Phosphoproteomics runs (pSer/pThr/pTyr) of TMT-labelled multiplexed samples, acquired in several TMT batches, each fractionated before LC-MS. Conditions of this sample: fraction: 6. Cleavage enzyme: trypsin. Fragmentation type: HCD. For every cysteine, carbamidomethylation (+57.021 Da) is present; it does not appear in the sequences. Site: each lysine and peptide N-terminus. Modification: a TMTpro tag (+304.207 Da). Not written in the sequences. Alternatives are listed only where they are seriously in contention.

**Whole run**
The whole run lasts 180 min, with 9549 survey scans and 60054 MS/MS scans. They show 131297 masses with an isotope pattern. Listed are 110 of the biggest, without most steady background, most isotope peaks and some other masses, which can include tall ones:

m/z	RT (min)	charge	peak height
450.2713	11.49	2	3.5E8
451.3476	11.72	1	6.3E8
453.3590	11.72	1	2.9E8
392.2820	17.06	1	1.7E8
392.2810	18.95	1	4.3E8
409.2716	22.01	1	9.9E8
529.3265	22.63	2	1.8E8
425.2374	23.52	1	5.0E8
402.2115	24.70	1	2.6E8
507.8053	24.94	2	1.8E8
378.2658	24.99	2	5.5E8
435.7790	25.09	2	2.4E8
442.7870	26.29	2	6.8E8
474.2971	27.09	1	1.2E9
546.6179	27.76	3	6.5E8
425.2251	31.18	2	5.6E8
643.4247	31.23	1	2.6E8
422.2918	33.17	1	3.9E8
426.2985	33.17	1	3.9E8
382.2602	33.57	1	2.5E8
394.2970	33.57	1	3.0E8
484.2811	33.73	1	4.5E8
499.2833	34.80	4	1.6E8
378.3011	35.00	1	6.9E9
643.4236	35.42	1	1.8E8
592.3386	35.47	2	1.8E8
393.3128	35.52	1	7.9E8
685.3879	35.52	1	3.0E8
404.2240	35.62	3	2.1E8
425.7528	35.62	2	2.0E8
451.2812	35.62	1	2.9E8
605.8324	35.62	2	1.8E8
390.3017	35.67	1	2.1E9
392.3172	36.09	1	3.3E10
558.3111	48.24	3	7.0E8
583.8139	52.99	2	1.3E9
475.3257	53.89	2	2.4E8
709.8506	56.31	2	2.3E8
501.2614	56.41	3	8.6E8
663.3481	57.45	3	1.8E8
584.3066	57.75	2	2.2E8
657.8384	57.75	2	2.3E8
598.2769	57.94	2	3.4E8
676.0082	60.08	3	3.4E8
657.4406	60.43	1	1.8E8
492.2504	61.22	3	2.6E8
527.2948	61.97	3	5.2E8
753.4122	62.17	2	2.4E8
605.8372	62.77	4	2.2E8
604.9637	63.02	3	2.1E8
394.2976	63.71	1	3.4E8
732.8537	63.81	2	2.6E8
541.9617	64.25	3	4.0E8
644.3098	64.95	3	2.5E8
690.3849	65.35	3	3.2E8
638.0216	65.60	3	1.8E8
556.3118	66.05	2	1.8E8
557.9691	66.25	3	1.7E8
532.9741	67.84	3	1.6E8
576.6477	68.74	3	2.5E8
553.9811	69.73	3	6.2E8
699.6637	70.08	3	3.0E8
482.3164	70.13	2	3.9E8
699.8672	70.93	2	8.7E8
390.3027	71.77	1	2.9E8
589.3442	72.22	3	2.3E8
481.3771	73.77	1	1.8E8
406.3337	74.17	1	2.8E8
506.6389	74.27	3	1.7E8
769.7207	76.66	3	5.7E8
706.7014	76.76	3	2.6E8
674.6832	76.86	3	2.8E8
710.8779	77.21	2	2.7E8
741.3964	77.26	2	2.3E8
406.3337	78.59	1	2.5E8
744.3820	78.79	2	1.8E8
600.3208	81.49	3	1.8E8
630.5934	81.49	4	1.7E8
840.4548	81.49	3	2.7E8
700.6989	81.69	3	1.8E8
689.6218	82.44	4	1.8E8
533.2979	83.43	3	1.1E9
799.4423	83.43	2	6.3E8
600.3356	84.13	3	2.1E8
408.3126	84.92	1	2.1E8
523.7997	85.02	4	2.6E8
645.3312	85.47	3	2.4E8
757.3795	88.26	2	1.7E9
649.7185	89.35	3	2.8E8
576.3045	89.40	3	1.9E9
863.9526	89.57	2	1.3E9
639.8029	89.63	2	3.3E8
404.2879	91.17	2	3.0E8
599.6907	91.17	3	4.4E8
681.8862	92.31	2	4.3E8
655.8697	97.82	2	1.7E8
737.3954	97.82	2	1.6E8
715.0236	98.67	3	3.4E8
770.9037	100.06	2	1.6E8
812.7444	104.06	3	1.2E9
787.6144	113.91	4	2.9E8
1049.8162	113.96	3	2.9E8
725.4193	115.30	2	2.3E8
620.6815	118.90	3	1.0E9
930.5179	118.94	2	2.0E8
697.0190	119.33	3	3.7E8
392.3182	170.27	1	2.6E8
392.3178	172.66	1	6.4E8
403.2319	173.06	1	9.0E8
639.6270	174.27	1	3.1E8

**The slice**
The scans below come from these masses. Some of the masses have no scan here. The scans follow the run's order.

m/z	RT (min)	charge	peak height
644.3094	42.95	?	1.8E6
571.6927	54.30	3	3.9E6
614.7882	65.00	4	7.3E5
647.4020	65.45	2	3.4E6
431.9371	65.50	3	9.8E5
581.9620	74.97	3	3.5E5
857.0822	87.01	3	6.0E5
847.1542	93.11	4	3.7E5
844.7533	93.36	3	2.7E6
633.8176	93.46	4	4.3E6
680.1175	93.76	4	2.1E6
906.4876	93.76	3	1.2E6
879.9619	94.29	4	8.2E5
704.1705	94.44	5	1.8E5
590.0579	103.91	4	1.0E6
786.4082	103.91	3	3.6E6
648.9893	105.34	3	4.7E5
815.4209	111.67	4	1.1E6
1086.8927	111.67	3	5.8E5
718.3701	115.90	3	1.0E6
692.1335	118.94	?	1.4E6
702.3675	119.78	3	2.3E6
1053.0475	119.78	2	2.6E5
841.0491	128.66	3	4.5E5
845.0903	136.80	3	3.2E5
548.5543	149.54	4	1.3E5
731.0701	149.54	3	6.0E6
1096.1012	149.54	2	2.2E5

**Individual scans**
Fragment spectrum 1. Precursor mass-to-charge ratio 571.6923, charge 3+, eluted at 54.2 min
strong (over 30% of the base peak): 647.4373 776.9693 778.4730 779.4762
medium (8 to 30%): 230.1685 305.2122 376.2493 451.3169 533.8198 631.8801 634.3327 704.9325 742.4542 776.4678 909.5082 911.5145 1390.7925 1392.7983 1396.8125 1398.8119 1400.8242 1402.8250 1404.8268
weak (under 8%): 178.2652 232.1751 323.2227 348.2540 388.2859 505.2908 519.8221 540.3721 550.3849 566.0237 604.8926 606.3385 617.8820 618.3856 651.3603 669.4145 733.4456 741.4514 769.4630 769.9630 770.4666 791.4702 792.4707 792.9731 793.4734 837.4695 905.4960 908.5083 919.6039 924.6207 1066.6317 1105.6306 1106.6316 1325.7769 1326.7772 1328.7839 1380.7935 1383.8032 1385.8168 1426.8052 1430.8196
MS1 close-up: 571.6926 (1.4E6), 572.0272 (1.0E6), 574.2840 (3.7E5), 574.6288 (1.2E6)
Putative IDs:
  AEEKPVK, high, 99%
Fragment matches: {"y3": 647.4373, "y1": 451.3169, "b4 2+": 533.8198, "cleaved tag": 305.2122, "b1": 376.2493, "b6 2+": 631.8801, "b3": 634.3327, "b2": 505.2908, "y4 2+": 540.3721, "y6 2+": 669.4145, "b4": 1066.6317, "y5 2+": 604.8926, "y2": 550.3849, "a1": 348.2540, "a3": 606.3385}

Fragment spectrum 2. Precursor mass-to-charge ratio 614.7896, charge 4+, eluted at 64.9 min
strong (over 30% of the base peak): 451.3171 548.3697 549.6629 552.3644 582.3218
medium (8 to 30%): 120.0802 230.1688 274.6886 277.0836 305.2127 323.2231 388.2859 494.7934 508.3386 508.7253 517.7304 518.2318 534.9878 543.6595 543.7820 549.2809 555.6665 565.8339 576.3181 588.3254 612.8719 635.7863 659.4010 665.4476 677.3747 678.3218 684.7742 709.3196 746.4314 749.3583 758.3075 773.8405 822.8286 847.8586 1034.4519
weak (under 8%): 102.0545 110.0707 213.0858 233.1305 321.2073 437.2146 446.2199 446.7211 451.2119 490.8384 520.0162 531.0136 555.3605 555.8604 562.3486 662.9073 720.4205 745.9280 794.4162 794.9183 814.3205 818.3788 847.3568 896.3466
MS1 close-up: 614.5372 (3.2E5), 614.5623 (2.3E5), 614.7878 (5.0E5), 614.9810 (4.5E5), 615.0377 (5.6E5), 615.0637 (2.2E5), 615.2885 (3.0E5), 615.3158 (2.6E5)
Putative IDs:
  S[Phospho]QHSSGNGNDFEM[Oxidation]ITK, low, 55%
  SQHS[Phospho]SGNGNDFEM[Oxidation]ITK, very low, 15%
  SQHSS[Phospho]GNGNDFEM[Oxidation]ITK, very low, 10%
Fragment matches (first sequence): {"y2": 552.3644, "y1": 451.3171, "cleaved tag": 305.2127, "y3": 665.4476, "b12-H3PO4 2+": 773.8405, "b10 2+": 684.7742, "b10-H3PO4 2+": 635.7863, "b12 2+": 822.8286, "imm. F": 120.0802, "b11-H3PO4 2+": 709.3196, "b11 2+": 758.3075, "b13-H3PO4 2+ isotope": 847.8586, "b13-H3PO4 2+": 847.3568, "imm. E": 102.0545, "imm. H": 110.0707, "b13 2+": 896.3466, "b12-NH3 2+": 814.3205}

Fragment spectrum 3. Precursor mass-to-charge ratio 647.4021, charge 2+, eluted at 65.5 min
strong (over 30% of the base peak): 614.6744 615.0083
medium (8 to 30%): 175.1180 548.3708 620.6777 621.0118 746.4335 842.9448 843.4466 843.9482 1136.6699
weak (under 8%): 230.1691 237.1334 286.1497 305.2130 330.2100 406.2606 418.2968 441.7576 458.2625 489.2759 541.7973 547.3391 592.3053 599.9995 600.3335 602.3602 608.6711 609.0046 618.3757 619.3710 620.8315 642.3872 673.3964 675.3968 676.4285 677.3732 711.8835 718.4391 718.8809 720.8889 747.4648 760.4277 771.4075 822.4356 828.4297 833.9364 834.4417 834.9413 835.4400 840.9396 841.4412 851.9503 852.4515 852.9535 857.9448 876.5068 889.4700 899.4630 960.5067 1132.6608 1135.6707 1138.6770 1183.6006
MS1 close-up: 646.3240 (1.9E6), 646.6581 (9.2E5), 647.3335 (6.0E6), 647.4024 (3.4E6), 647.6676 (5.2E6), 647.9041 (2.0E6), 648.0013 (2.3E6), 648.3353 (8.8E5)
Putative IDs:
  LEAGAPK, low, 55%
Fragment matches: {"y2": 548.3708, "b5": 746.4335, "b1": 418.2968, "b2": 547.3391, "b4": 675.3968, "y6": 876.5068, "y4": 676.4285, "b3": 618.3757, "y5": 747.4648, "cleaved tag": 305.2130, "a5": 718.4391}

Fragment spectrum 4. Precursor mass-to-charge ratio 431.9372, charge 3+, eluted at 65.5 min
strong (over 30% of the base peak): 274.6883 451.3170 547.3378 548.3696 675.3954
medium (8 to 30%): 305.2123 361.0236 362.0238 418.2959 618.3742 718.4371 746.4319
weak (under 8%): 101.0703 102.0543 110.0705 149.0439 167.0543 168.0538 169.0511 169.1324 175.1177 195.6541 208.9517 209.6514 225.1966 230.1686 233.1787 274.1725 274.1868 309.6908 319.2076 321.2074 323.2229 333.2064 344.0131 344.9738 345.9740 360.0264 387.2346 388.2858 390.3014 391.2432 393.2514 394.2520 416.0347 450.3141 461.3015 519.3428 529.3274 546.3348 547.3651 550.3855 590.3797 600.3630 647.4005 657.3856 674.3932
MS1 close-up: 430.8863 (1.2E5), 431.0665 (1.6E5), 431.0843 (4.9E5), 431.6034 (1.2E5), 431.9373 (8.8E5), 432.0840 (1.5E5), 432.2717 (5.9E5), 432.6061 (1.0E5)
Putative IDs:
  LEAGAPK, high, 99%
Fragment matches: {"y2 2+": 274.6883, "b4": 675.3954, "y1": 451.3170, "y2": 548.3696, "b2": 547.3378, "b1": 418.2959, "b3": 618.3742, "b5": 746.4319, "a5": 718.4371, "cleaved tag": 305.2123, "a1": 390.3014, "a2": 519.3428, "parent 2+": 647.4005, "imm. E": 102.0543, "a3": 590.3797, "b4-H2O": 657.3856, "b3-H2O": 600.3630, "b2-H2O": 529.3274}

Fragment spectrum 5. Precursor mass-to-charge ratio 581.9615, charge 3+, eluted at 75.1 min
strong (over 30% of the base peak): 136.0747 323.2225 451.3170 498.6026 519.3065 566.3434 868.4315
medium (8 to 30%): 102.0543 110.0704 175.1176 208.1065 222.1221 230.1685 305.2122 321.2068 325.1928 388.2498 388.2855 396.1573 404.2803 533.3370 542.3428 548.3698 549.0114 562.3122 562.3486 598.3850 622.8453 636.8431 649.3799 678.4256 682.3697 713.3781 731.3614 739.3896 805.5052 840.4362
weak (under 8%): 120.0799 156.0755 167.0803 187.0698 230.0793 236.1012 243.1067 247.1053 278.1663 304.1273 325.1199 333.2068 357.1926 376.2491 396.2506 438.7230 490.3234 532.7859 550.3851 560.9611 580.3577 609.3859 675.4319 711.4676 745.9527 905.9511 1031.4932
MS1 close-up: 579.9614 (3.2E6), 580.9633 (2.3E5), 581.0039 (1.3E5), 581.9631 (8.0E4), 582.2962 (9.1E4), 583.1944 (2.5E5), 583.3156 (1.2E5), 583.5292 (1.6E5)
Putative IDs:
  VDYGEYM[Oxidation]DK, high, 99%
Fragment matches: {"y1": 451.3170, "b5": 868.4315, "y2": 566.3434, "imm. Y": 136.0747, "b2": 519.3065, "b4": 739.3896, "cleaved tag": 305.2122, "b3": 682.3697, "y3": 713.3781, "y3-CH4SO": 649.3799, "b1": 404.2803, "a5": 840.4362, "imm. E": 102.0543, "y3-CH4SO 2+": 325.1928, "b6": 1031.4932, "y3 2+": 357.1926, "int(GE)": 187.0698, "y4 2+": 438.7230}

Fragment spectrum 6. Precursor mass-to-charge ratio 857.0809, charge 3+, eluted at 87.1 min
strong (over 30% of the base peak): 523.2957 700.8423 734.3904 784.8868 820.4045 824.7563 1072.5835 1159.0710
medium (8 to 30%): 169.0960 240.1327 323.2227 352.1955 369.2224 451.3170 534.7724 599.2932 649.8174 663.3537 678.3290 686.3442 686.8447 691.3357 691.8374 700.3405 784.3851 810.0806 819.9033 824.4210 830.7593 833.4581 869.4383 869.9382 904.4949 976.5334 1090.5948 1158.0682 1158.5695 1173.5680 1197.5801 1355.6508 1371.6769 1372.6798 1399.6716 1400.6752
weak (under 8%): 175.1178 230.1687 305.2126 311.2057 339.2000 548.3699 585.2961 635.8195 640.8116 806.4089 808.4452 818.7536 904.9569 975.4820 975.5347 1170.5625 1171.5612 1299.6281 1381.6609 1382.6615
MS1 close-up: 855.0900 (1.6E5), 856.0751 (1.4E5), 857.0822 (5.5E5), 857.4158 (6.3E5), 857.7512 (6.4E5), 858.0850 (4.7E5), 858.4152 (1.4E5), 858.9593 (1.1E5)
Putative IDs:
  RYWEEETTPAAVAAS[Phospho]PGPPR, high, 98%
Fragment matches: {"y5": 523.2957, "y12-H3PO4": 1072.5835, "b11 2+ isotope": 820.4045, "b10 2+ isotope": 784.8868, "y8-H3PO4": 734.3904, "b8 2+ isotope": 700.8423, "b10 2+": 784.3851, "b8 2+": 700.3405, "b11 2+": 819.9033, "int(PAA)": 240.1327, "y9-H3PO4": 833.4581, "b8-H2O 2+ isotope": 691.8374, "y10-H3PO4": 904.4949, "b12 2+ isotope": 869.9382, "y7-H3PO4": 663.3537, "b8 isotope": 1400.6752, "b6 2+": 599.2932, "b8-H2O 2+": 691.3357, "y3": 369.2224, "b7 2+": 649.8174, "b8": 1399.6716, "a8 isotope": 1372.6798, "b12 2+": 869.4383, "a8": 1371.6769, "parent-H3PO4 3+": 824.4210, "int(PA)": 169.0960, "b5 2+": 534.7724, "y3-NH3": 352.1955, "b6": 1197.5801, "y11-H3PO4 isotope": 976.5334, "y11-H3PO4": 975.5347, "y12 isotope": 1171.5612, "y12": 1170.5625, "b13 2+": 904.9569, "b8-H2O isotope": 1382.6615, "y1": 175.1178, "b8-H2O": 1381.6609, "int(PAAV)": 339.2000, "cleaved tag": 305.2126, "b7-H2O 2+": 640.8116}

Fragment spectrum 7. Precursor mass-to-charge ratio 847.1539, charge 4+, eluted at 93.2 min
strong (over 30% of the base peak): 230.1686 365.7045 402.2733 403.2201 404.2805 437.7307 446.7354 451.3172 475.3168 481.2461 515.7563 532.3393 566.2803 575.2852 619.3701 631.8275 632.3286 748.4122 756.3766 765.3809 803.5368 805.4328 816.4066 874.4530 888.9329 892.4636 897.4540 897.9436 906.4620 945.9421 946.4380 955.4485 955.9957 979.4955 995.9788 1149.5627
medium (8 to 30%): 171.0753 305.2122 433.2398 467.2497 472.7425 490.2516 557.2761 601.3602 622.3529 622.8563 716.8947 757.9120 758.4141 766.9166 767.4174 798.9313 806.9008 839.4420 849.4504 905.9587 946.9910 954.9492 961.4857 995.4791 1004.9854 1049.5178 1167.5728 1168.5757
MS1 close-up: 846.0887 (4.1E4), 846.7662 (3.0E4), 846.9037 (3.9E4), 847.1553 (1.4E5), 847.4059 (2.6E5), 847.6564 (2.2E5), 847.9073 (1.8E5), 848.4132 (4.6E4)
Putative IDs:
  VAGSEGSSSTLVDYTSTS[Phospho]STGGS[Phospho]PVRK, very low, 15%
  VAGSEGSSSTLVDYTSTSS[Phospho]TGGS[Phospho]PVRK, very low, 10%
  VAGSEGSSSTLVDYTST[Phospho]SSTGGS[Phospho]PVRK, very low, 10%
  VAGSEGSSSTLVDYTS[Phospho]TSSTGGS[Phospho]PVRK, very low, 10%
Fragment matches (first sequence): {"b6": 805.4328, "y1": 451.3172, "b5": 748.4122, "b10-H2O": 1149.5627, "b7": 892.4636, "b1": 404.2805, "b4": 619.3701, "y4": 803.5368, "b8": 979.4955, "y15-H3PO4 2+ isotope": 955.4485, "b2": 475.3168, "b3": 532.3393, "y12-H3PO4 2+": 765.3809, "y4 2+": 402.2733, "b7-H2O": 874.4530, "b10 isotope": 1168.5757, "cleaved tag": 305.2122, "b10": 1167.5728, "y15-H3PO4 2+": 954.9492, "b4-H2O": 601.3602, "b8-H2O": 961.4857}

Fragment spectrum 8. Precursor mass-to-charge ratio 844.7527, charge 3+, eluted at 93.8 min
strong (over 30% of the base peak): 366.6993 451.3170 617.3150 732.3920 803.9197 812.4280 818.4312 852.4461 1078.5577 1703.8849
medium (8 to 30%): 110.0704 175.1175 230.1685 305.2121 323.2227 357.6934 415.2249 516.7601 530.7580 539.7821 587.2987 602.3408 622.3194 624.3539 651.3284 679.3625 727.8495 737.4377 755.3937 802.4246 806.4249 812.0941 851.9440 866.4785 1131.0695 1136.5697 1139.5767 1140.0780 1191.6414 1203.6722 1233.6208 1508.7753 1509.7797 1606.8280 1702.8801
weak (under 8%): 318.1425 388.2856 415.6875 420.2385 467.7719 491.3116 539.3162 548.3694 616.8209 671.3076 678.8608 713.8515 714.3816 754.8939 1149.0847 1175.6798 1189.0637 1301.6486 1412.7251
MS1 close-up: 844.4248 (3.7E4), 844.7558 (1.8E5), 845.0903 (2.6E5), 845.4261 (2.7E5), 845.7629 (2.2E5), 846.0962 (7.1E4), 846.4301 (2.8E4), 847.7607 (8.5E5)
Putative IDs:
  DRSS[Phospho]PPPGYIPDELHQIAR, high, 98%
Fragment matches: {"b4-H3PO4": 732.3920, "y9": 1078.5577, "b4-H3PO4 2+": 366.6993, "y15 isotope": 1703.8849, "y7": 866.4785, "y13 isotope": 1509.7797, "y13": 1508.7753, "y9 2+": 539.7821, "y15": 1702.8801, "b9-H3PO4 2+": 622.3194, "y1": 175.1175, "parent-H3PO4 3+": 812.0941, "y15 2+": 851.9440, "y10": 1191.6414, "b10 2+": 727.8495, "y13 2+ isotope": 755.3937, "y6": 737.4377, "y5": 624.3539, "b10-H3PO4 2+ isotope": 679.3625, "cleaved tag": 305.2121, "b5-H3PO4 2+": 415.2249, "imm. H": 110.0704, "b9 2+": 671.3076, "b1": 420.2385, "b10-H3PO4 2+": 678.8608, "int(PGY)": 318.1425, "b4 2+": 415.6875, "y13 2+": 754.8939}

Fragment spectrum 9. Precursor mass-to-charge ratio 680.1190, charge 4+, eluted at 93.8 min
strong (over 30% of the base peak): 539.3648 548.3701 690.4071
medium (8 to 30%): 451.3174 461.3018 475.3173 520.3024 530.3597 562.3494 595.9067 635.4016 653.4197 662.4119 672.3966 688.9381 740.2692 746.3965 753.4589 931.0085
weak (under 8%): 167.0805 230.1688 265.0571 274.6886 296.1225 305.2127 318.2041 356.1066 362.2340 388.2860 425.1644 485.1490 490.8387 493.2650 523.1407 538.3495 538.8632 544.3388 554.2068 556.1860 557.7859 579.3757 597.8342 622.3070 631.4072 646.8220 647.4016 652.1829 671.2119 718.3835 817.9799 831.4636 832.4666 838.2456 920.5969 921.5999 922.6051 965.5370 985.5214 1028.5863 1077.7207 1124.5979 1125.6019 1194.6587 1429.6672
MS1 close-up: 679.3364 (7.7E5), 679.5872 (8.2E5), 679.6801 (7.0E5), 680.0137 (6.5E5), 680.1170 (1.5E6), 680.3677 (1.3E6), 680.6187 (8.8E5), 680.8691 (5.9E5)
Putative IDs:
  GLSQPS[Phospho]EEEADIPKPK, high, 99%
Fragment matches: {"y4 2+": 539.3648, "b4": 690.4071, "y2": 548.3701, "b3": 562.3494, "y5 2+": 595.9067, "b2": 475.3173, "y7 2+": 688.9381, "b4-H2O": 672.3966, "y2-H2O": 530.3597, "y6 2+": 653.4197, "y1": 451.3174, "a4": 662.4119, "y8 2+": 753.4589, "y2 2+": 274.6886, "y4": 1077.7207, "b3-H2O": 544.3388, "cleaved tag": 305.2127, "b1": 362.2340, "y9 2+": 817.9799, "int(PS[Phospho]EE)": 523.1407, "y3 2+": 490.8387, "b7-H3PO4": 985.5214, "int(PS[Phospho]EEE)": 652.1829, "y12-H3PO4 2+": 965.5370, "int(PS[Phospho])": 265.0571, "b11-H3PO4": 1429.6672}

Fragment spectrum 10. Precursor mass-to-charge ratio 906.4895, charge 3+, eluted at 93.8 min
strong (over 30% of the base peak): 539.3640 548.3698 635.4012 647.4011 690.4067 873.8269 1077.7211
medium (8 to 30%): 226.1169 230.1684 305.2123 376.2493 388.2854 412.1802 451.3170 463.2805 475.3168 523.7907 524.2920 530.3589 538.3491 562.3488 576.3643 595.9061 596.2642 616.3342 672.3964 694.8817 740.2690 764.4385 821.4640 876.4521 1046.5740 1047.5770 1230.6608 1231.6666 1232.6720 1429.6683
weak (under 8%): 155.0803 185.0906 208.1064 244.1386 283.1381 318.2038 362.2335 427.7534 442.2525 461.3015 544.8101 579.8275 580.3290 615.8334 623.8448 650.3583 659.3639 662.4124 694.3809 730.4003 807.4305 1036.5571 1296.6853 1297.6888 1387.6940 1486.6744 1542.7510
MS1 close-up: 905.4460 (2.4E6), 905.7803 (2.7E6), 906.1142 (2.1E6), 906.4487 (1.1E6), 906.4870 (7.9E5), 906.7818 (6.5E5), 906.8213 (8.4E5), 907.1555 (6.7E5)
Same neutral mass as scan 9, in a different charge state and at about the same time. The peaks in common include that scan's b2, b3, b4, y1, y2, y4, y4 2+ and y5 2+.
Putative IDs:
  GLSQPS[Phospho]EEEADIPKPK, high, 99%
Fragment matches: {"b4": 690.4067, "y2": 548.3698, "parent-H3PO4 3+": 873.8269, "y4": 1077.7211, "y4 2+": 539.3640, "y1": 451.3170, "y5 2+": 595.9061, "b11-H3PO4": 1429.6683, "b3": 562.3488, "cleaved tag": 305.2123, "b2": 475.3168, "y2-H2O": 530.3589, "b4-H2O": 672.3964, "b12-H3PO4": 1542.7510, "b14-H3PO4 2+": 1036.5571, "a4": 662.4124, "b1": 362.2335}

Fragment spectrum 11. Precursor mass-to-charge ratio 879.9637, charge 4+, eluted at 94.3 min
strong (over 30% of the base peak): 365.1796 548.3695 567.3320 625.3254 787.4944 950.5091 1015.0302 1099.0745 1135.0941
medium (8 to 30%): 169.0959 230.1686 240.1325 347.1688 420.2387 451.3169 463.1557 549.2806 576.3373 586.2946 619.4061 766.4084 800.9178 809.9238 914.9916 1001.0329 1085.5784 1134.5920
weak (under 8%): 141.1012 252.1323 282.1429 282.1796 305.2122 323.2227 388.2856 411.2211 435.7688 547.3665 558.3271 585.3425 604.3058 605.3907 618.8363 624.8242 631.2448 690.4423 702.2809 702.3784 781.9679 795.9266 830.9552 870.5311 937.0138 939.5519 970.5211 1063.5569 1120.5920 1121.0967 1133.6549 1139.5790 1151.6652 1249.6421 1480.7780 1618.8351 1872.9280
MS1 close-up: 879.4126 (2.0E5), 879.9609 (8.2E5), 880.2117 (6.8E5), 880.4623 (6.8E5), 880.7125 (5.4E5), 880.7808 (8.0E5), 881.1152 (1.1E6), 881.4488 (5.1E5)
Putative IDs:
  DEPPARPPAPAGASPLAEPAAPPST[Phospho]PAAPK, fairly high, 95%
Fragment matches: {"y2": 548.3695, "y9 2+": 625.3254, "b18 2+": 1015.0302, "y5": 787.4944, "b21 2+ isotope": 1135.0941, "b17 2+": 950.5091, "b20 2+": 1099.0745, "b16 2+": 914.9916, "b21 2+": 1134.5920, "b14 2+": 809.9238, "y9-H3PO4 2+": 576.3373, "b2": 549.2806, "b1": 420.2387, "y3": 619.4061, "int(PPST[Phospho])": 463.1557, "int(APA)": 240.1325, "y1": 451.3169, "int(PA)": 169.0959, "b14-H2O 2+": 800.9178, "b13 2+": 766.4084, "b19 2+": 1063.5569, "int(PPST[Phospho]PA)": 631.2448, "int(PA-CO)": 141.1012, "y6-H3PO4": 870.5311, "int(PPS)": 282.1429, "cleaved tag": 305.2122, "y9": 1249.6421, "y4": 690.4423, "b14": 1618.8351, "int(PLAE)": 411.2211, "b6": 970.5211, "y6-H3PO4 2+": 435.7688, "y9-H3PO4": 1151.6652, "b11 2+": 702.3784, "int(PLA)": 282.1796}

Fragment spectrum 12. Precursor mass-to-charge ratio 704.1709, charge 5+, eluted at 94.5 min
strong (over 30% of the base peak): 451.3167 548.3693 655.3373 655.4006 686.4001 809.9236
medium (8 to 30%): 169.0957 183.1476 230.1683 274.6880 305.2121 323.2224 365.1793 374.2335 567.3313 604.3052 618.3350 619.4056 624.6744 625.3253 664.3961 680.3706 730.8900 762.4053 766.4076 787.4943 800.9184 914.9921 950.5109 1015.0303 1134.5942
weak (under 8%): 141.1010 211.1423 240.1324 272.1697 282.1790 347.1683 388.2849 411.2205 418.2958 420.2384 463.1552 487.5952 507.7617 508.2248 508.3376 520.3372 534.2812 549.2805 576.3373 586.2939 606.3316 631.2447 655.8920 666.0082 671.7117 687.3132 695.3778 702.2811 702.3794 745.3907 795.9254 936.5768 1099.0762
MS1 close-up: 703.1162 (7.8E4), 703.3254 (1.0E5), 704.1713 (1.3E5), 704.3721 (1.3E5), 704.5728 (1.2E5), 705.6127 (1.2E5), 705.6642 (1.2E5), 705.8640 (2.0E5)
Same neutral mass as scan 11, in a different charge state and at about the same time. Shared peaks include that scan's b18 2+, b20 2+, b21 2+, y1, y2, y3, y5 and y9 2+.
Putative IDs:
  DEPPARPPAPAGASPLAEPAAPPST[Phospho]PAAPK, medium, 75%
  DEPPARPPAPAGASPLAEPAAPPS[Phospho]TPAAPK, very low, 25%
Fragment matches (first sequence): {"y2": 548.3693, "b14 2+": 809.9236, "y1": 451.3167, "y2 2+": 274.6880, "b18 2+": 1015.0303, "b14-H2O 2+": 800.9184, "b9 2+": 618.3350, "y9 2+": 625.3253, "b16 2+": 914.9921, "b13 2+": 766.4076, "b17 2+": 950.5109, "y3": 619.4056, "b12 2+": 730.8900, "y5": 787.4943, "int(PA)": 169.0957, "cleaved tag": 305.2121, "b21 2+": 1134.5942, "int(PL-CO)": 183.1476, "int(APA)": 240.1324, "int(PPST[Phospho])": 463.1552, "b11 2+": 702.3794, "b2": 549.2805, "int(PL)": 211.1423, "b1": 420.2384, "int(PPST[Phospho]PA)": 631.2447, "y9-H3PO4 2+": 576.3373, "b20 2+": 1099.0762, "int(PLA)": 282.1790, "int(PA-CO)": 141.1010, "int(PLAE)": 411.2205}

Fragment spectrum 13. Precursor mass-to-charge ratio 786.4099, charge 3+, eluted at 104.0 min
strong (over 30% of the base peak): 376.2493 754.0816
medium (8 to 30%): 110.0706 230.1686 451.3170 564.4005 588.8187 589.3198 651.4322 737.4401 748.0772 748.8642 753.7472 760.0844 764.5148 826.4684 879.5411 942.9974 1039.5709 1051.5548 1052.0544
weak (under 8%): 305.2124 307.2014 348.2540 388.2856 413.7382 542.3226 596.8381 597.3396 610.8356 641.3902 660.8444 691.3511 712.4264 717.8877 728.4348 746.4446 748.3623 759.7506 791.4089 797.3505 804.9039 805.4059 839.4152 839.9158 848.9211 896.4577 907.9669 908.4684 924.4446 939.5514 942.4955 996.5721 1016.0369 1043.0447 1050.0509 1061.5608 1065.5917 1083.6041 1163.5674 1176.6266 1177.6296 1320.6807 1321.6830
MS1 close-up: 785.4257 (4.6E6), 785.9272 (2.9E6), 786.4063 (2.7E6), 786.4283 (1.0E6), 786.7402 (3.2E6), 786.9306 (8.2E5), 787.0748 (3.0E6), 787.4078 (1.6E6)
Putative IDs:
  APS[Phospho]VANIGSHCDLSLK, high, 98%
Fragment matches: {"b1": 376.2493, "y1": 451.3170, "y3": 651.4322, "y6": 1039.5709, "parent-H3PO4 3+": 753.7472, "y5": 879.5411, "y4": 764.5148, "y2": 564.4005, "b12-H3PO4 2+ isotope": 748.8642, "imm. H": 110.0706, "b6-H3PO4": 826.4684, "y7 2+ isotope": 589.3198, "y7 2+": 588.8187, "b4-H3PO4": 641.3902, "cleaved tag": 305.2124, "b3-H3PO4": 542.3226, "b12-H3PO4 2+": 748.3623, "a1": 348.2540, "y9 isotope": 1321.6830, "b7-H3PO4": 939.5514, "b9-H3PO4": 1083.6041, "b13-H3PO4 2+ isotope": 805.4059, "y9": 1320.6807, "b5-H3PO4": 712.4264, "y9 2+": 660.8444, "b8-H3PO4": 996.5721, "y15-H3PO4 2+": 942.4955, "b6": 924.4446, "y7 isotope": 1177.6296, "b10-H3PO4 2+": 610.8356, "y7": 1176.6266, "b13-H3PO4 2+": 804.9039, "b9-H2O": 1163.5674, "b12 2+": 797.3505}

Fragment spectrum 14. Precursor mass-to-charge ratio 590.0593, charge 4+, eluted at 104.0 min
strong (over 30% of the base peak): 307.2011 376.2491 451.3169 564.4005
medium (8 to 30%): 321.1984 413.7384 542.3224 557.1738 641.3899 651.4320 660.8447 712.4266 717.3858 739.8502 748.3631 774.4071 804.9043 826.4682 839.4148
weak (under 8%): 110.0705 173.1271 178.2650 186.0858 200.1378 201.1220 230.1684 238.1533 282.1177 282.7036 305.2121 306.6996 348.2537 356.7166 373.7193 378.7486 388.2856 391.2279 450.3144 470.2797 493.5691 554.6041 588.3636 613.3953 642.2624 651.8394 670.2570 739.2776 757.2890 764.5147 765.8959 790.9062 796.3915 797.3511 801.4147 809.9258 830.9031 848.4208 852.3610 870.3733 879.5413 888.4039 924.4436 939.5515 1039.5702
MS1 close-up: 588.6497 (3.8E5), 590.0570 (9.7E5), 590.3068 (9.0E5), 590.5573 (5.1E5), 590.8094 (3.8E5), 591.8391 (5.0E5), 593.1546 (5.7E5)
Same neutral mass as scan 13, at another charge and at about the same time. The peaks in common include scan 13's b12 2+, y1, y2, y3, y4, y5, y6 and y9 2+.
Putative IDs:
  APS[Phospho]VANIGSHCDLSLK, high, 99%
Fragment matches: {"y1": 451.3169, "b1": 376.2491, "y2": 564.4005, "y3": 651.4320, "b12-H3PO4 2+": 748.3631, "b3-H3PO4": 542.3224, "y9 2+": 660.8447, "b4-H3PO4": 641.3899, "b5-H3PO4": 712.4266, "b6-H3PO4": 826.4682, "y11 2+": 774.4071, "b13-H3PO4 2+": 804.9043, "y10 2+": 717.3858, "y6": 1039.5702, "int(LS-CO)": 173.1271, "y12 2+": 809.9258, "b14-H3PO4 2+": 848.4208, "b14-H2O 2+": 888.4039, "cleaved tag": 305.2121, "y5": 879.5413, "y4": 764.5147, "y2 2+": 282.7036, "b12 2+": 797.3511, "imm. H": 110.0705, "y11-NH3 2+": 765.8959, "a1": 348.2537, "y9-H2O 2+": 651.8394, "b6": 924.4436, "int(AN)": 186.0858, "int(GSH)": 282.1177, "y12-NH3 2+": 801.4147, "b7-H3PO4": 939.5515, "int(LS)": 201.1220}

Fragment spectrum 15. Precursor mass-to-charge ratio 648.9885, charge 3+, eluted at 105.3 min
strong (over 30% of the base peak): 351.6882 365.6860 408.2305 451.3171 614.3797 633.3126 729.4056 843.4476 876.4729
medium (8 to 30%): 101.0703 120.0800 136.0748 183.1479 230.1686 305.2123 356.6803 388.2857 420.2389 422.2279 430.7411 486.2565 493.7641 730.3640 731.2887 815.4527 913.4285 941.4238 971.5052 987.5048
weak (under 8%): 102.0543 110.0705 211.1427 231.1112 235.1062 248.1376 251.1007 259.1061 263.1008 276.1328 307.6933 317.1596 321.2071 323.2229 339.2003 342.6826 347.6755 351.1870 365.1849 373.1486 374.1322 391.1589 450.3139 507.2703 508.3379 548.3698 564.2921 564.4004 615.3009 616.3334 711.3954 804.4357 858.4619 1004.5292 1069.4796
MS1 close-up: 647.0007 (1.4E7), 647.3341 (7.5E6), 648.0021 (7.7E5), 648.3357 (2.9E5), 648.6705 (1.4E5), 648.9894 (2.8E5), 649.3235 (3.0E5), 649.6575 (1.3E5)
Putative IDs:
  DSGS[Phospho]PLQFDYK, high, 99%
Fragment matches: {"y1": 451.3171, "b4-H3PO4": 633.3126, "y2": 614.3797, "y4": 876.4729, "y3": 729.4056, "b6-H3PO4": 843.4476, "b6": 941.4238, "b5-H3PO4": 730.3640, "y5-H2O 2+": 493.7641, "imm. F": 120.0800, "imm. Y": 136.0748, "imm. Q": 101.0703, "b1": 420.2389, "cleaved tag": 305.2123, "y5-NH3": 987.5048, "b7-H3PO4": 971.5052, "a6": 913.4285, "int(PL-CO)": 183.1479, "b4": 731.2887, "b3": 564.2921, "y5": 1004.5292, "int(PLQ)": 339.2003, "parent-H3PO4 3+": 616.3334, "int(FD)": 263.1008, "b7": 1069.4796, "y3-H2O": 711.3954, "y4-H2O": 858.4619, "int(QFD)": 391.1589, "int(FD-CO)": 235.1062, "b2": 507.2703, "int(QF-CO)": 248.1376, "int(PL)": 211.1427, "y2 2+": 307.6933, "int(QF)": 276.1328}

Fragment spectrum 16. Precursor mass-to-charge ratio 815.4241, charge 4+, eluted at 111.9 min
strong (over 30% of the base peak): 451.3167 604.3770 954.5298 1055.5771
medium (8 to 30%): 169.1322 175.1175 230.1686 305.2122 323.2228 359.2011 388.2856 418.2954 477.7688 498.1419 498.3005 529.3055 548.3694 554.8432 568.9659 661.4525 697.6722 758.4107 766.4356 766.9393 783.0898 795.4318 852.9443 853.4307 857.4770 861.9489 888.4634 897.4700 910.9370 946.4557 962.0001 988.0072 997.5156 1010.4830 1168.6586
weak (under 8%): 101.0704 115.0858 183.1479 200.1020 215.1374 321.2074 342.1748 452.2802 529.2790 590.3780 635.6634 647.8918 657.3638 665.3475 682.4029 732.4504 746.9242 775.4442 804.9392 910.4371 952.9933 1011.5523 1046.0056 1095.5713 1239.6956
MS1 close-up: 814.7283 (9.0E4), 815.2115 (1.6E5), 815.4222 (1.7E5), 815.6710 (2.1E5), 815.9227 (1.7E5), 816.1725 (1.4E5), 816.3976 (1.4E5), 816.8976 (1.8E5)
Putative IDs:
  KEELVSS[Phospho]EDDAQALTPVTQGLPSR, fairly high, 85%
  KEELVS[Phospho]SEDDAQALTPVTQGLPSR, very low, 10%
Fragment matches (first sequence): {"b5 2+": 604.3770, "y9": 954.5298, "y10": 1055.5771, "b4 2+": 554.8432, "y3": 359.2011, "y7": 758.4107, "b11 2+": 946.4557, "y9 2+": 477.7688, "b10 2+": 910.9370, "b11-H3PO4 2+": 897.4700, "cleaved tag": 305.2122, "y11": 1168.6586, "b12 2+": 1010.4830, "b10-H3PO4 2+": 861.9489, "b9 2+": 853.4307, "y5": 529.3055, "b3 2+": 498.3005, "y8": 857.4770, "y1": 175.1175, "b13 2+": 1046.0056, "y12": 1239.6956, "b6 2+": 647.8918, "y6": 657.3638, "int(LT)": 215.1374, "b7-H3PO4 2+": 682.4029, "int(AQ)": 200.1020, "imm. Q": 101.0704, "b8-H3PO4 2+": 746.9242, "y3-NH3": 342.1748}

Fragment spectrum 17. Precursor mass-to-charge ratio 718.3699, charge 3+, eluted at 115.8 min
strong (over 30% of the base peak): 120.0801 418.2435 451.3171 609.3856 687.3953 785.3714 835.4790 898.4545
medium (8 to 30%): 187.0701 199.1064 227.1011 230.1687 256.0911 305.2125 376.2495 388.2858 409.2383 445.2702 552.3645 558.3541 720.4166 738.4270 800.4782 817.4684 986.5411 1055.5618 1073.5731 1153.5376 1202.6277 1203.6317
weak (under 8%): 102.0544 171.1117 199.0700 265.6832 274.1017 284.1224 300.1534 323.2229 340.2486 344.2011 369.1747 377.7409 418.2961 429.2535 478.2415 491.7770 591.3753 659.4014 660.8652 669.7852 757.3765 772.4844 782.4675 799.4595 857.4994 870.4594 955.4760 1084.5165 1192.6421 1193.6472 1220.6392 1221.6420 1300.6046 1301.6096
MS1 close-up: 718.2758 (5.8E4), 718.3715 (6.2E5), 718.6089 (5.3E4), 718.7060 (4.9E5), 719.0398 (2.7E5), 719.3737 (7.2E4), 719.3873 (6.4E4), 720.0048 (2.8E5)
Putative IDs:
  AS[Phospho]LEIGESFPEGTK, high, 98%
Fragment matches: {"y5": 835.4790, "y3": 609.3856, "y5 2+": 418.2435, "b4": 785.3714, "y1": 451.3171, "b4-H3PO4": 687.3953, "imm. F": 120.0801, "b5": 898.4545, "y4": 738.4270, "int(PE)": 227.1011, "b5-H3PO4": 800.4782, "b8-H2O": 1153.5376, "int(PE-CO)": 199.1064, "int(GES-H2O)": 256.0911, "y2": 552.3645, "b3-H3PO4": 558.3541, "y5-H2O 2+": 409.2383, "y5-H2O": 817.4684, "b7-H3PO4": 986.5411, "cleaved tag": 305.2125, "int(GE)": 187.0701, "b2-H3PO4": 445.2702, "b1": 376.2495, "y4-H2O": 720.4166, "b8-H3PO4": 1073.5731, "imm. E": 102.0544, "int(PEG)": 284.1224, "y3-H2O": 591.3753, "b6-H3PO4": 857.4994, "b9-H3PO4 isotope": 1221.6420, "b9-H2O": 1300.6046, "b9-H2O isotope": 1301.6096, "b7": 1084.5165, "b6": 955.4760, "y6 2+": 491.7770, "int(GES)": 274.1017, "int(EIG)": 300.1534, "b9-H3PO4": 1220.6392, "int(IG)": 171.1117, "a5": 870.4594, "a4": 757.3765}

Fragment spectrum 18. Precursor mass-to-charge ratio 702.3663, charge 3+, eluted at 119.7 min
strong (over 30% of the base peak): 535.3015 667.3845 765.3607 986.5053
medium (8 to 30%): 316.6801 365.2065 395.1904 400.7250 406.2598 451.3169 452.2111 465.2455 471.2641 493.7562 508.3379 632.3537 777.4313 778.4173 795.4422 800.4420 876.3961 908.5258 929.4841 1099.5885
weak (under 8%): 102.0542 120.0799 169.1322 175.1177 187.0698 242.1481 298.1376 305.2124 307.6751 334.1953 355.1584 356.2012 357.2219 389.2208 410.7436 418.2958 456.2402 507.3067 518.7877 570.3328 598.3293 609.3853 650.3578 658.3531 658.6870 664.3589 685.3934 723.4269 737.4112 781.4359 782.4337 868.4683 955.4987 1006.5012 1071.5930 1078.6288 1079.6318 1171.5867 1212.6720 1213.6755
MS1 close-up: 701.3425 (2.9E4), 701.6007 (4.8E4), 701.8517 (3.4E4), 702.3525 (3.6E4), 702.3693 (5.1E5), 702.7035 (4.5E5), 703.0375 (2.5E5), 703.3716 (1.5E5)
Putative IDs:
  TEPPAEGLLQPVNLS[Phospho]R, fairly high, 95%
Fragment matches: {"y6-H3PO4": 667.3845, "b2": 535.3015, "b7": 986.5053, "y6": 765.3607, "b3": 632.3537, "y8-H3PO4": 908.5258, "b5": 800.4420, "b8": 1099.5885, "int(PPAEG)": 452.2111, "y7-H3PO4": 795.4422, "b6": 929.4841, "y4-H3PO4": 471.2641, "int(EPPA)": 395.1904, "b1": 406.2598, "y7-NH3": 876.3961, "b5-H2O": 782.4337, "int(LQ)": 242.1481, "y6-H3PO4 2+": 334.1953, "y8": 1006.5012, "y10-H3PO4 isotope": 1079.6318, "y5-H3PO4": 570.3328, "y10-H3PO4": 1078.6288, "imm. E": 102.0542, "int(PAEG)": 355.1584, "b9 isotope": 1213.6755, "a8": 1071.5930, "int(EG)": 187.0698, "y3-H3PO4": 357.2219, "y1": 175.1177, "b9": 1212.6720, "a2": 507.3067, "int(PAE)": 298.1376, "cleaved tag": 305.2124}

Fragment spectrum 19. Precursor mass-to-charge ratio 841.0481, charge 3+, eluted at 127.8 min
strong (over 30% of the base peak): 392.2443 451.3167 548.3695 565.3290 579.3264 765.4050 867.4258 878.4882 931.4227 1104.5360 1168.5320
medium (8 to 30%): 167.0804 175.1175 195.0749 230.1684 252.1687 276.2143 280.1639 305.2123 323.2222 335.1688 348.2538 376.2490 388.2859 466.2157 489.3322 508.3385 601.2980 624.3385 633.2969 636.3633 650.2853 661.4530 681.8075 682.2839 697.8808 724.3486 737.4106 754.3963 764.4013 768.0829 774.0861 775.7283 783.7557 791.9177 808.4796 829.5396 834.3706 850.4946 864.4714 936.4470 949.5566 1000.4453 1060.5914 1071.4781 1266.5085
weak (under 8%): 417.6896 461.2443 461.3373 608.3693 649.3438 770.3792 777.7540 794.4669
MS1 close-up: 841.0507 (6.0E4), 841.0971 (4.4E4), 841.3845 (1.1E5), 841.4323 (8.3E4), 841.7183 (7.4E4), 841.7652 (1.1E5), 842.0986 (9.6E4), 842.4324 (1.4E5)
Putative IDs:
  SPFEIIS[Phospho]PPAS[Phospho]PPEM[Oxidation]TGQR, high, 98%
Fragment matches: {"b4": 765.4050, "b5": 878.4882, "y8": 931.4227, "y8-CH4SO": 867.4258, "y11-H3PO4": 1168.5320, "b1": 392.2443, "cleaved tag": 305.2123, "b7-H3PO4": 1060.5914, "b3": 636.3633, "y12-H3PO4 2+": 633.2969, "y8 2+": 466.2157, "y12 2+": 682.2839, "y12-CH4SO 2+": 650.2853, "y1": 175.1175, "a5": 850.4946, "y7": 834.3706, "a4": 737.4106, "y9-H3PO4": 1000.4453, "y11": 1266.5085, "y10-H3PO4": 1071.4781, "y7 2+": 417.6896, "a3": 608.3693, "y7-CH4SO": 770.3792, "y4": 461.2443}

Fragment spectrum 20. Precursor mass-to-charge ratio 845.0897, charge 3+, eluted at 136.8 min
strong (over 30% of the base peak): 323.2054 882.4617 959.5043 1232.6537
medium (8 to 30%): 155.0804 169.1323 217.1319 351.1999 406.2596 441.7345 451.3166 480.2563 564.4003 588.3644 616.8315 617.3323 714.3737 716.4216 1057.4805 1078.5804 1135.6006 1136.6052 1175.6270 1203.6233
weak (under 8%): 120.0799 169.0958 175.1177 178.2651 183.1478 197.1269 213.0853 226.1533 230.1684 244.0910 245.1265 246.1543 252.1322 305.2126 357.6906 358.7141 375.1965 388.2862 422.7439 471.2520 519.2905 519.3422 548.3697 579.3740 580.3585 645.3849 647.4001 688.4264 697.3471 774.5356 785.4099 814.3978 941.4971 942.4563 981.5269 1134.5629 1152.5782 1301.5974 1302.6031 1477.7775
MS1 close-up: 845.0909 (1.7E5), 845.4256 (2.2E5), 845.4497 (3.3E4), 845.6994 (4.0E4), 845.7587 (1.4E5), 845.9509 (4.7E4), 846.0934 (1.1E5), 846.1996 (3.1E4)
Putative IDs:
  TLS[Phospho]GAQDPFPGPVPAPLEEAR, high, 98%
Fragment matches: {"y8": 882.4617, "y12": 1232.6537, "b7-H3PO4": 959.5043, "b7": 1057.4805, "int(PGPV)": 351.1999, "y10": 1078.5804, "y12 2+ isotope": 617.3323, "int(PV-CO)": 169.1323, "y6": 714.3737, "int(PF-CO)": 217.1319, "b9-H3PO4": 1203.6233, "y12 2+": 616.8315, "b5-H3PO4": 716.4216, "y11 isotope": 1136.6052, "y11": 1135.6006, "int(PG)": 155.0804, "b1": 406.2596, "b3-H3PO4": 588.3644, "y8 2+": 441.7345, "int(PGP)": 252.1322, "b2": 519.3422, "y2": 246.1543, "b5": 814.3978, "b4-H3PO4": 645.3849, "y6 2+": 357.6906, "imm. F": 120.0799, "int(PA)": 169.0958, "y1": 175.1177, "y7": 785.4099, "b9 isotope": 1302.6031, "cleaved tag": 305.2126, "int(PF)": 245.1265, "int(PV)": 197.1269, "int(DP)": 213.0853, "b6": 942.4563, "y9": 981.5269, "y6-NH3": 697.3471, "y3": 375.1965, "int(QD)": 244.0910, "b9": 1301.5974, "int(PGPVPA)": 519.2905}

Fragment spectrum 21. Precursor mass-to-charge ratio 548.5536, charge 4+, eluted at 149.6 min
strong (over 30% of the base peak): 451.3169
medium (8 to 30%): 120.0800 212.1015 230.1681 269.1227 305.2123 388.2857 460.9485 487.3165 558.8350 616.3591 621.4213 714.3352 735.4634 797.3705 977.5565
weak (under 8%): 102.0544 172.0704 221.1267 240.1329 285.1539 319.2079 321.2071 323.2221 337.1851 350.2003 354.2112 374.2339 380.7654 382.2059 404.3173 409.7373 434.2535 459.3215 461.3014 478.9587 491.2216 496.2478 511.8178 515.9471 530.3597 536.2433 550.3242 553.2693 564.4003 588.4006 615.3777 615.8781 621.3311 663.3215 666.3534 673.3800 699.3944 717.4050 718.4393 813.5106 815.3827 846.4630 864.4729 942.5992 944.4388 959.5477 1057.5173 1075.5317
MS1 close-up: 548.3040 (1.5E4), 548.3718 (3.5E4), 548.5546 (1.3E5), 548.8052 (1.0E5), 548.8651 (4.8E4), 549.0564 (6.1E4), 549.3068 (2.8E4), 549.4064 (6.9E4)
Putative IDs:
  S[Phospho]LETFLPNGINGIK, high, 98%
Fragment matches: {"y1": 451.3169, "imm. F": 120.0800, "b4-H2O": 797.3705, "int(PNG)": 269.1227, "y4": 735.4634, "cleaved tag": 305.2123, "b2-H3PO4": 487.3165, "y8 2+": 558.8350, "b6-H3PO4": 977.5565, "b3-H3PO4": 616.3591, "y3": 621.4213, "b3": 714.3352, "int(PN)": 212.1015, "b5-H2O": 944.4388, "b6": 1075.5317, "y2": 564.4003, "b5-H3PO4": 864.4729, "int(PNGING)": 553.2693, "b4-H3PO4": 717.4050, "int(LPNG)": 382.2059, "y8-NH3 2+": 550.3242, "b6-H2O": 1057.5173, "int(NGI)": 285.1539, "y4-NH3": 718.4393, "y9 2+ isotope": 615.8781, "b4": 815.3827, "y9 2+": 615.3777, "imm. E": 102.0544, "int(PNGIN)": 496.2478, "int(NG)": 172.0704}

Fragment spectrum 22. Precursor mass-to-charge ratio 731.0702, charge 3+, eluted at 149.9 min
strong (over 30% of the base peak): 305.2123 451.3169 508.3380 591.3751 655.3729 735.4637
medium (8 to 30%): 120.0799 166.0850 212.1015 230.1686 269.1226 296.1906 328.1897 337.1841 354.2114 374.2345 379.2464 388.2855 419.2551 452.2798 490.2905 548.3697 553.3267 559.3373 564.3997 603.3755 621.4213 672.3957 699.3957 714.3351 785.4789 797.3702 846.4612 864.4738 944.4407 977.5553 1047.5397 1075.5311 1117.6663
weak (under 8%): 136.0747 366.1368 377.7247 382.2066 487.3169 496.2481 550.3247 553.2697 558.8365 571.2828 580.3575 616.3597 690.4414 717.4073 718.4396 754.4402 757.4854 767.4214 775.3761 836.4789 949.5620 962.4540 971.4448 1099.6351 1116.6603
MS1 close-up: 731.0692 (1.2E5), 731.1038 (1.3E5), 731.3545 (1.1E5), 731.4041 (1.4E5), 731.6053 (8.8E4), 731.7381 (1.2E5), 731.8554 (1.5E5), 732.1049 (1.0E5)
The same neutral mass as scan 21, at another charge and at about the same time. The peaks in common include that scan's b3, b6, y1, y2, y3, y4 and y8 2+.
Putative IDs:
  S[Phospho]LETFLPNGINGIK, high, 98%
Fragment matches: {"y1": 451.3169, "y4": 735.4637, "cleaved tag": 305.2123, "y3": 621.4213, "imm. F": 120.0799, "b6-H3PO4": 977.5553, "int(PNG)": 269.1226, "b6": 1075.5311, "b4-H2O": 797.3702, "b5-H2O": 944.4407, "b5-H3PO4": 864.4738, "y2": 564.3997, "a6": 1047.5397, "y8 2+ isotope": 559.3373, "b3": 714.3351, "y8 isotope": 1117.6663, "b3-H3PO4": 616.3597, "b4-H3PO4": 717.4073, "y8-NH3 2+": 550.3247, "y8 2+": 558.8365, "y8": 1116.6603, "b5": 962.4540, "y8-NH3": 1099.6351, "int(LPNG)": 382.2066, "int(PNGIN)": 496.2481, "b2-H3PO4": 487.3169, "y4-NH3": 718.4396, "int(PNGING)": 553.2697}

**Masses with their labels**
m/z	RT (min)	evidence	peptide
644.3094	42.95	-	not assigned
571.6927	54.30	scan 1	AEEKPVK
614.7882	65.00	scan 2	S[Phospho]QHSSGNGNDFEM[Oxidation]ITK (uncertain)
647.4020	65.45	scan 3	LEAGAPK (uncertain)
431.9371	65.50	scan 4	LEAGAPK
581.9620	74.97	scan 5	VDYGEYM[Oxidation]DK
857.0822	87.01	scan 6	RYWEEETTPAAVAAS[Phospho]PGPPR
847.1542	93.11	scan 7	VAGSEGSSSTLVDYTSTS[Phospho]STGGS[Phospho]PVRK (only a guess)
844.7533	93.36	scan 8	DRSS[Phospho]PPPGYIPDELHQIAR
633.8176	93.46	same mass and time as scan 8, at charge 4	DRSS[Phospho]PPPGYIPDELHQIAR
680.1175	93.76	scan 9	GLSQPS[Phospho]EEEADIPKPK
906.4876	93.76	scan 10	GLSQPS[Phospho]EEEADIPKPK
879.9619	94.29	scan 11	DEPPARPPAPAGASPLAEPAAPPST[Phospho]PAAPK
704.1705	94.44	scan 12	DEPPARPPAPAGASPLAEPAAPPST[Phospho]PAAPK (site uncertain)
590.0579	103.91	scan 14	APS[Phospho]VANIGSHCDLSLK
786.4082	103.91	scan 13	APS[Phospho]VANIGSHCDLSLK
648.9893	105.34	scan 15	DSGS[Phospho]PLQFDYK
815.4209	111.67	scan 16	KEELVSS[Phospho]EDDAQALTPVTQGLPSR (site uncertain)
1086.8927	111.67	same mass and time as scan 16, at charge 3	KEELVSS[Phospho]EDDAQALTPVTQGLPSR (site uncertain)
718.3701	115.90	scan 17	AS[Phospho]LEIGESFPEGTK
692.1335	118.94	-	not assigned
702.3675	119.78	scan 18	TEPPAEGLLQPVNLS[Phospho]R
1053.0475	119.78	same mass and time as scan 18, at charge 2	TEPPAEGLLQPVNLS[Phospho]R
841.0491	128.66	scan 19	SPFEIIS[Phospho]PPAS[Phospho]PPEM[Oxidation]TGQR
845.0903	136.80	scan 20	TLS[Phospho]GAQDPFPGPVPAPLEEAR
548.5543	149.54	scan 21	S[Phospho]LETFLPNGINGIK
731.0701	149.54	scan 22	S[Phospho]LETFLPNGINGIK
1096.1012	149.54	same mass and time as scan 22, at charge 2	S[Phospho]LETFLPNGINGIK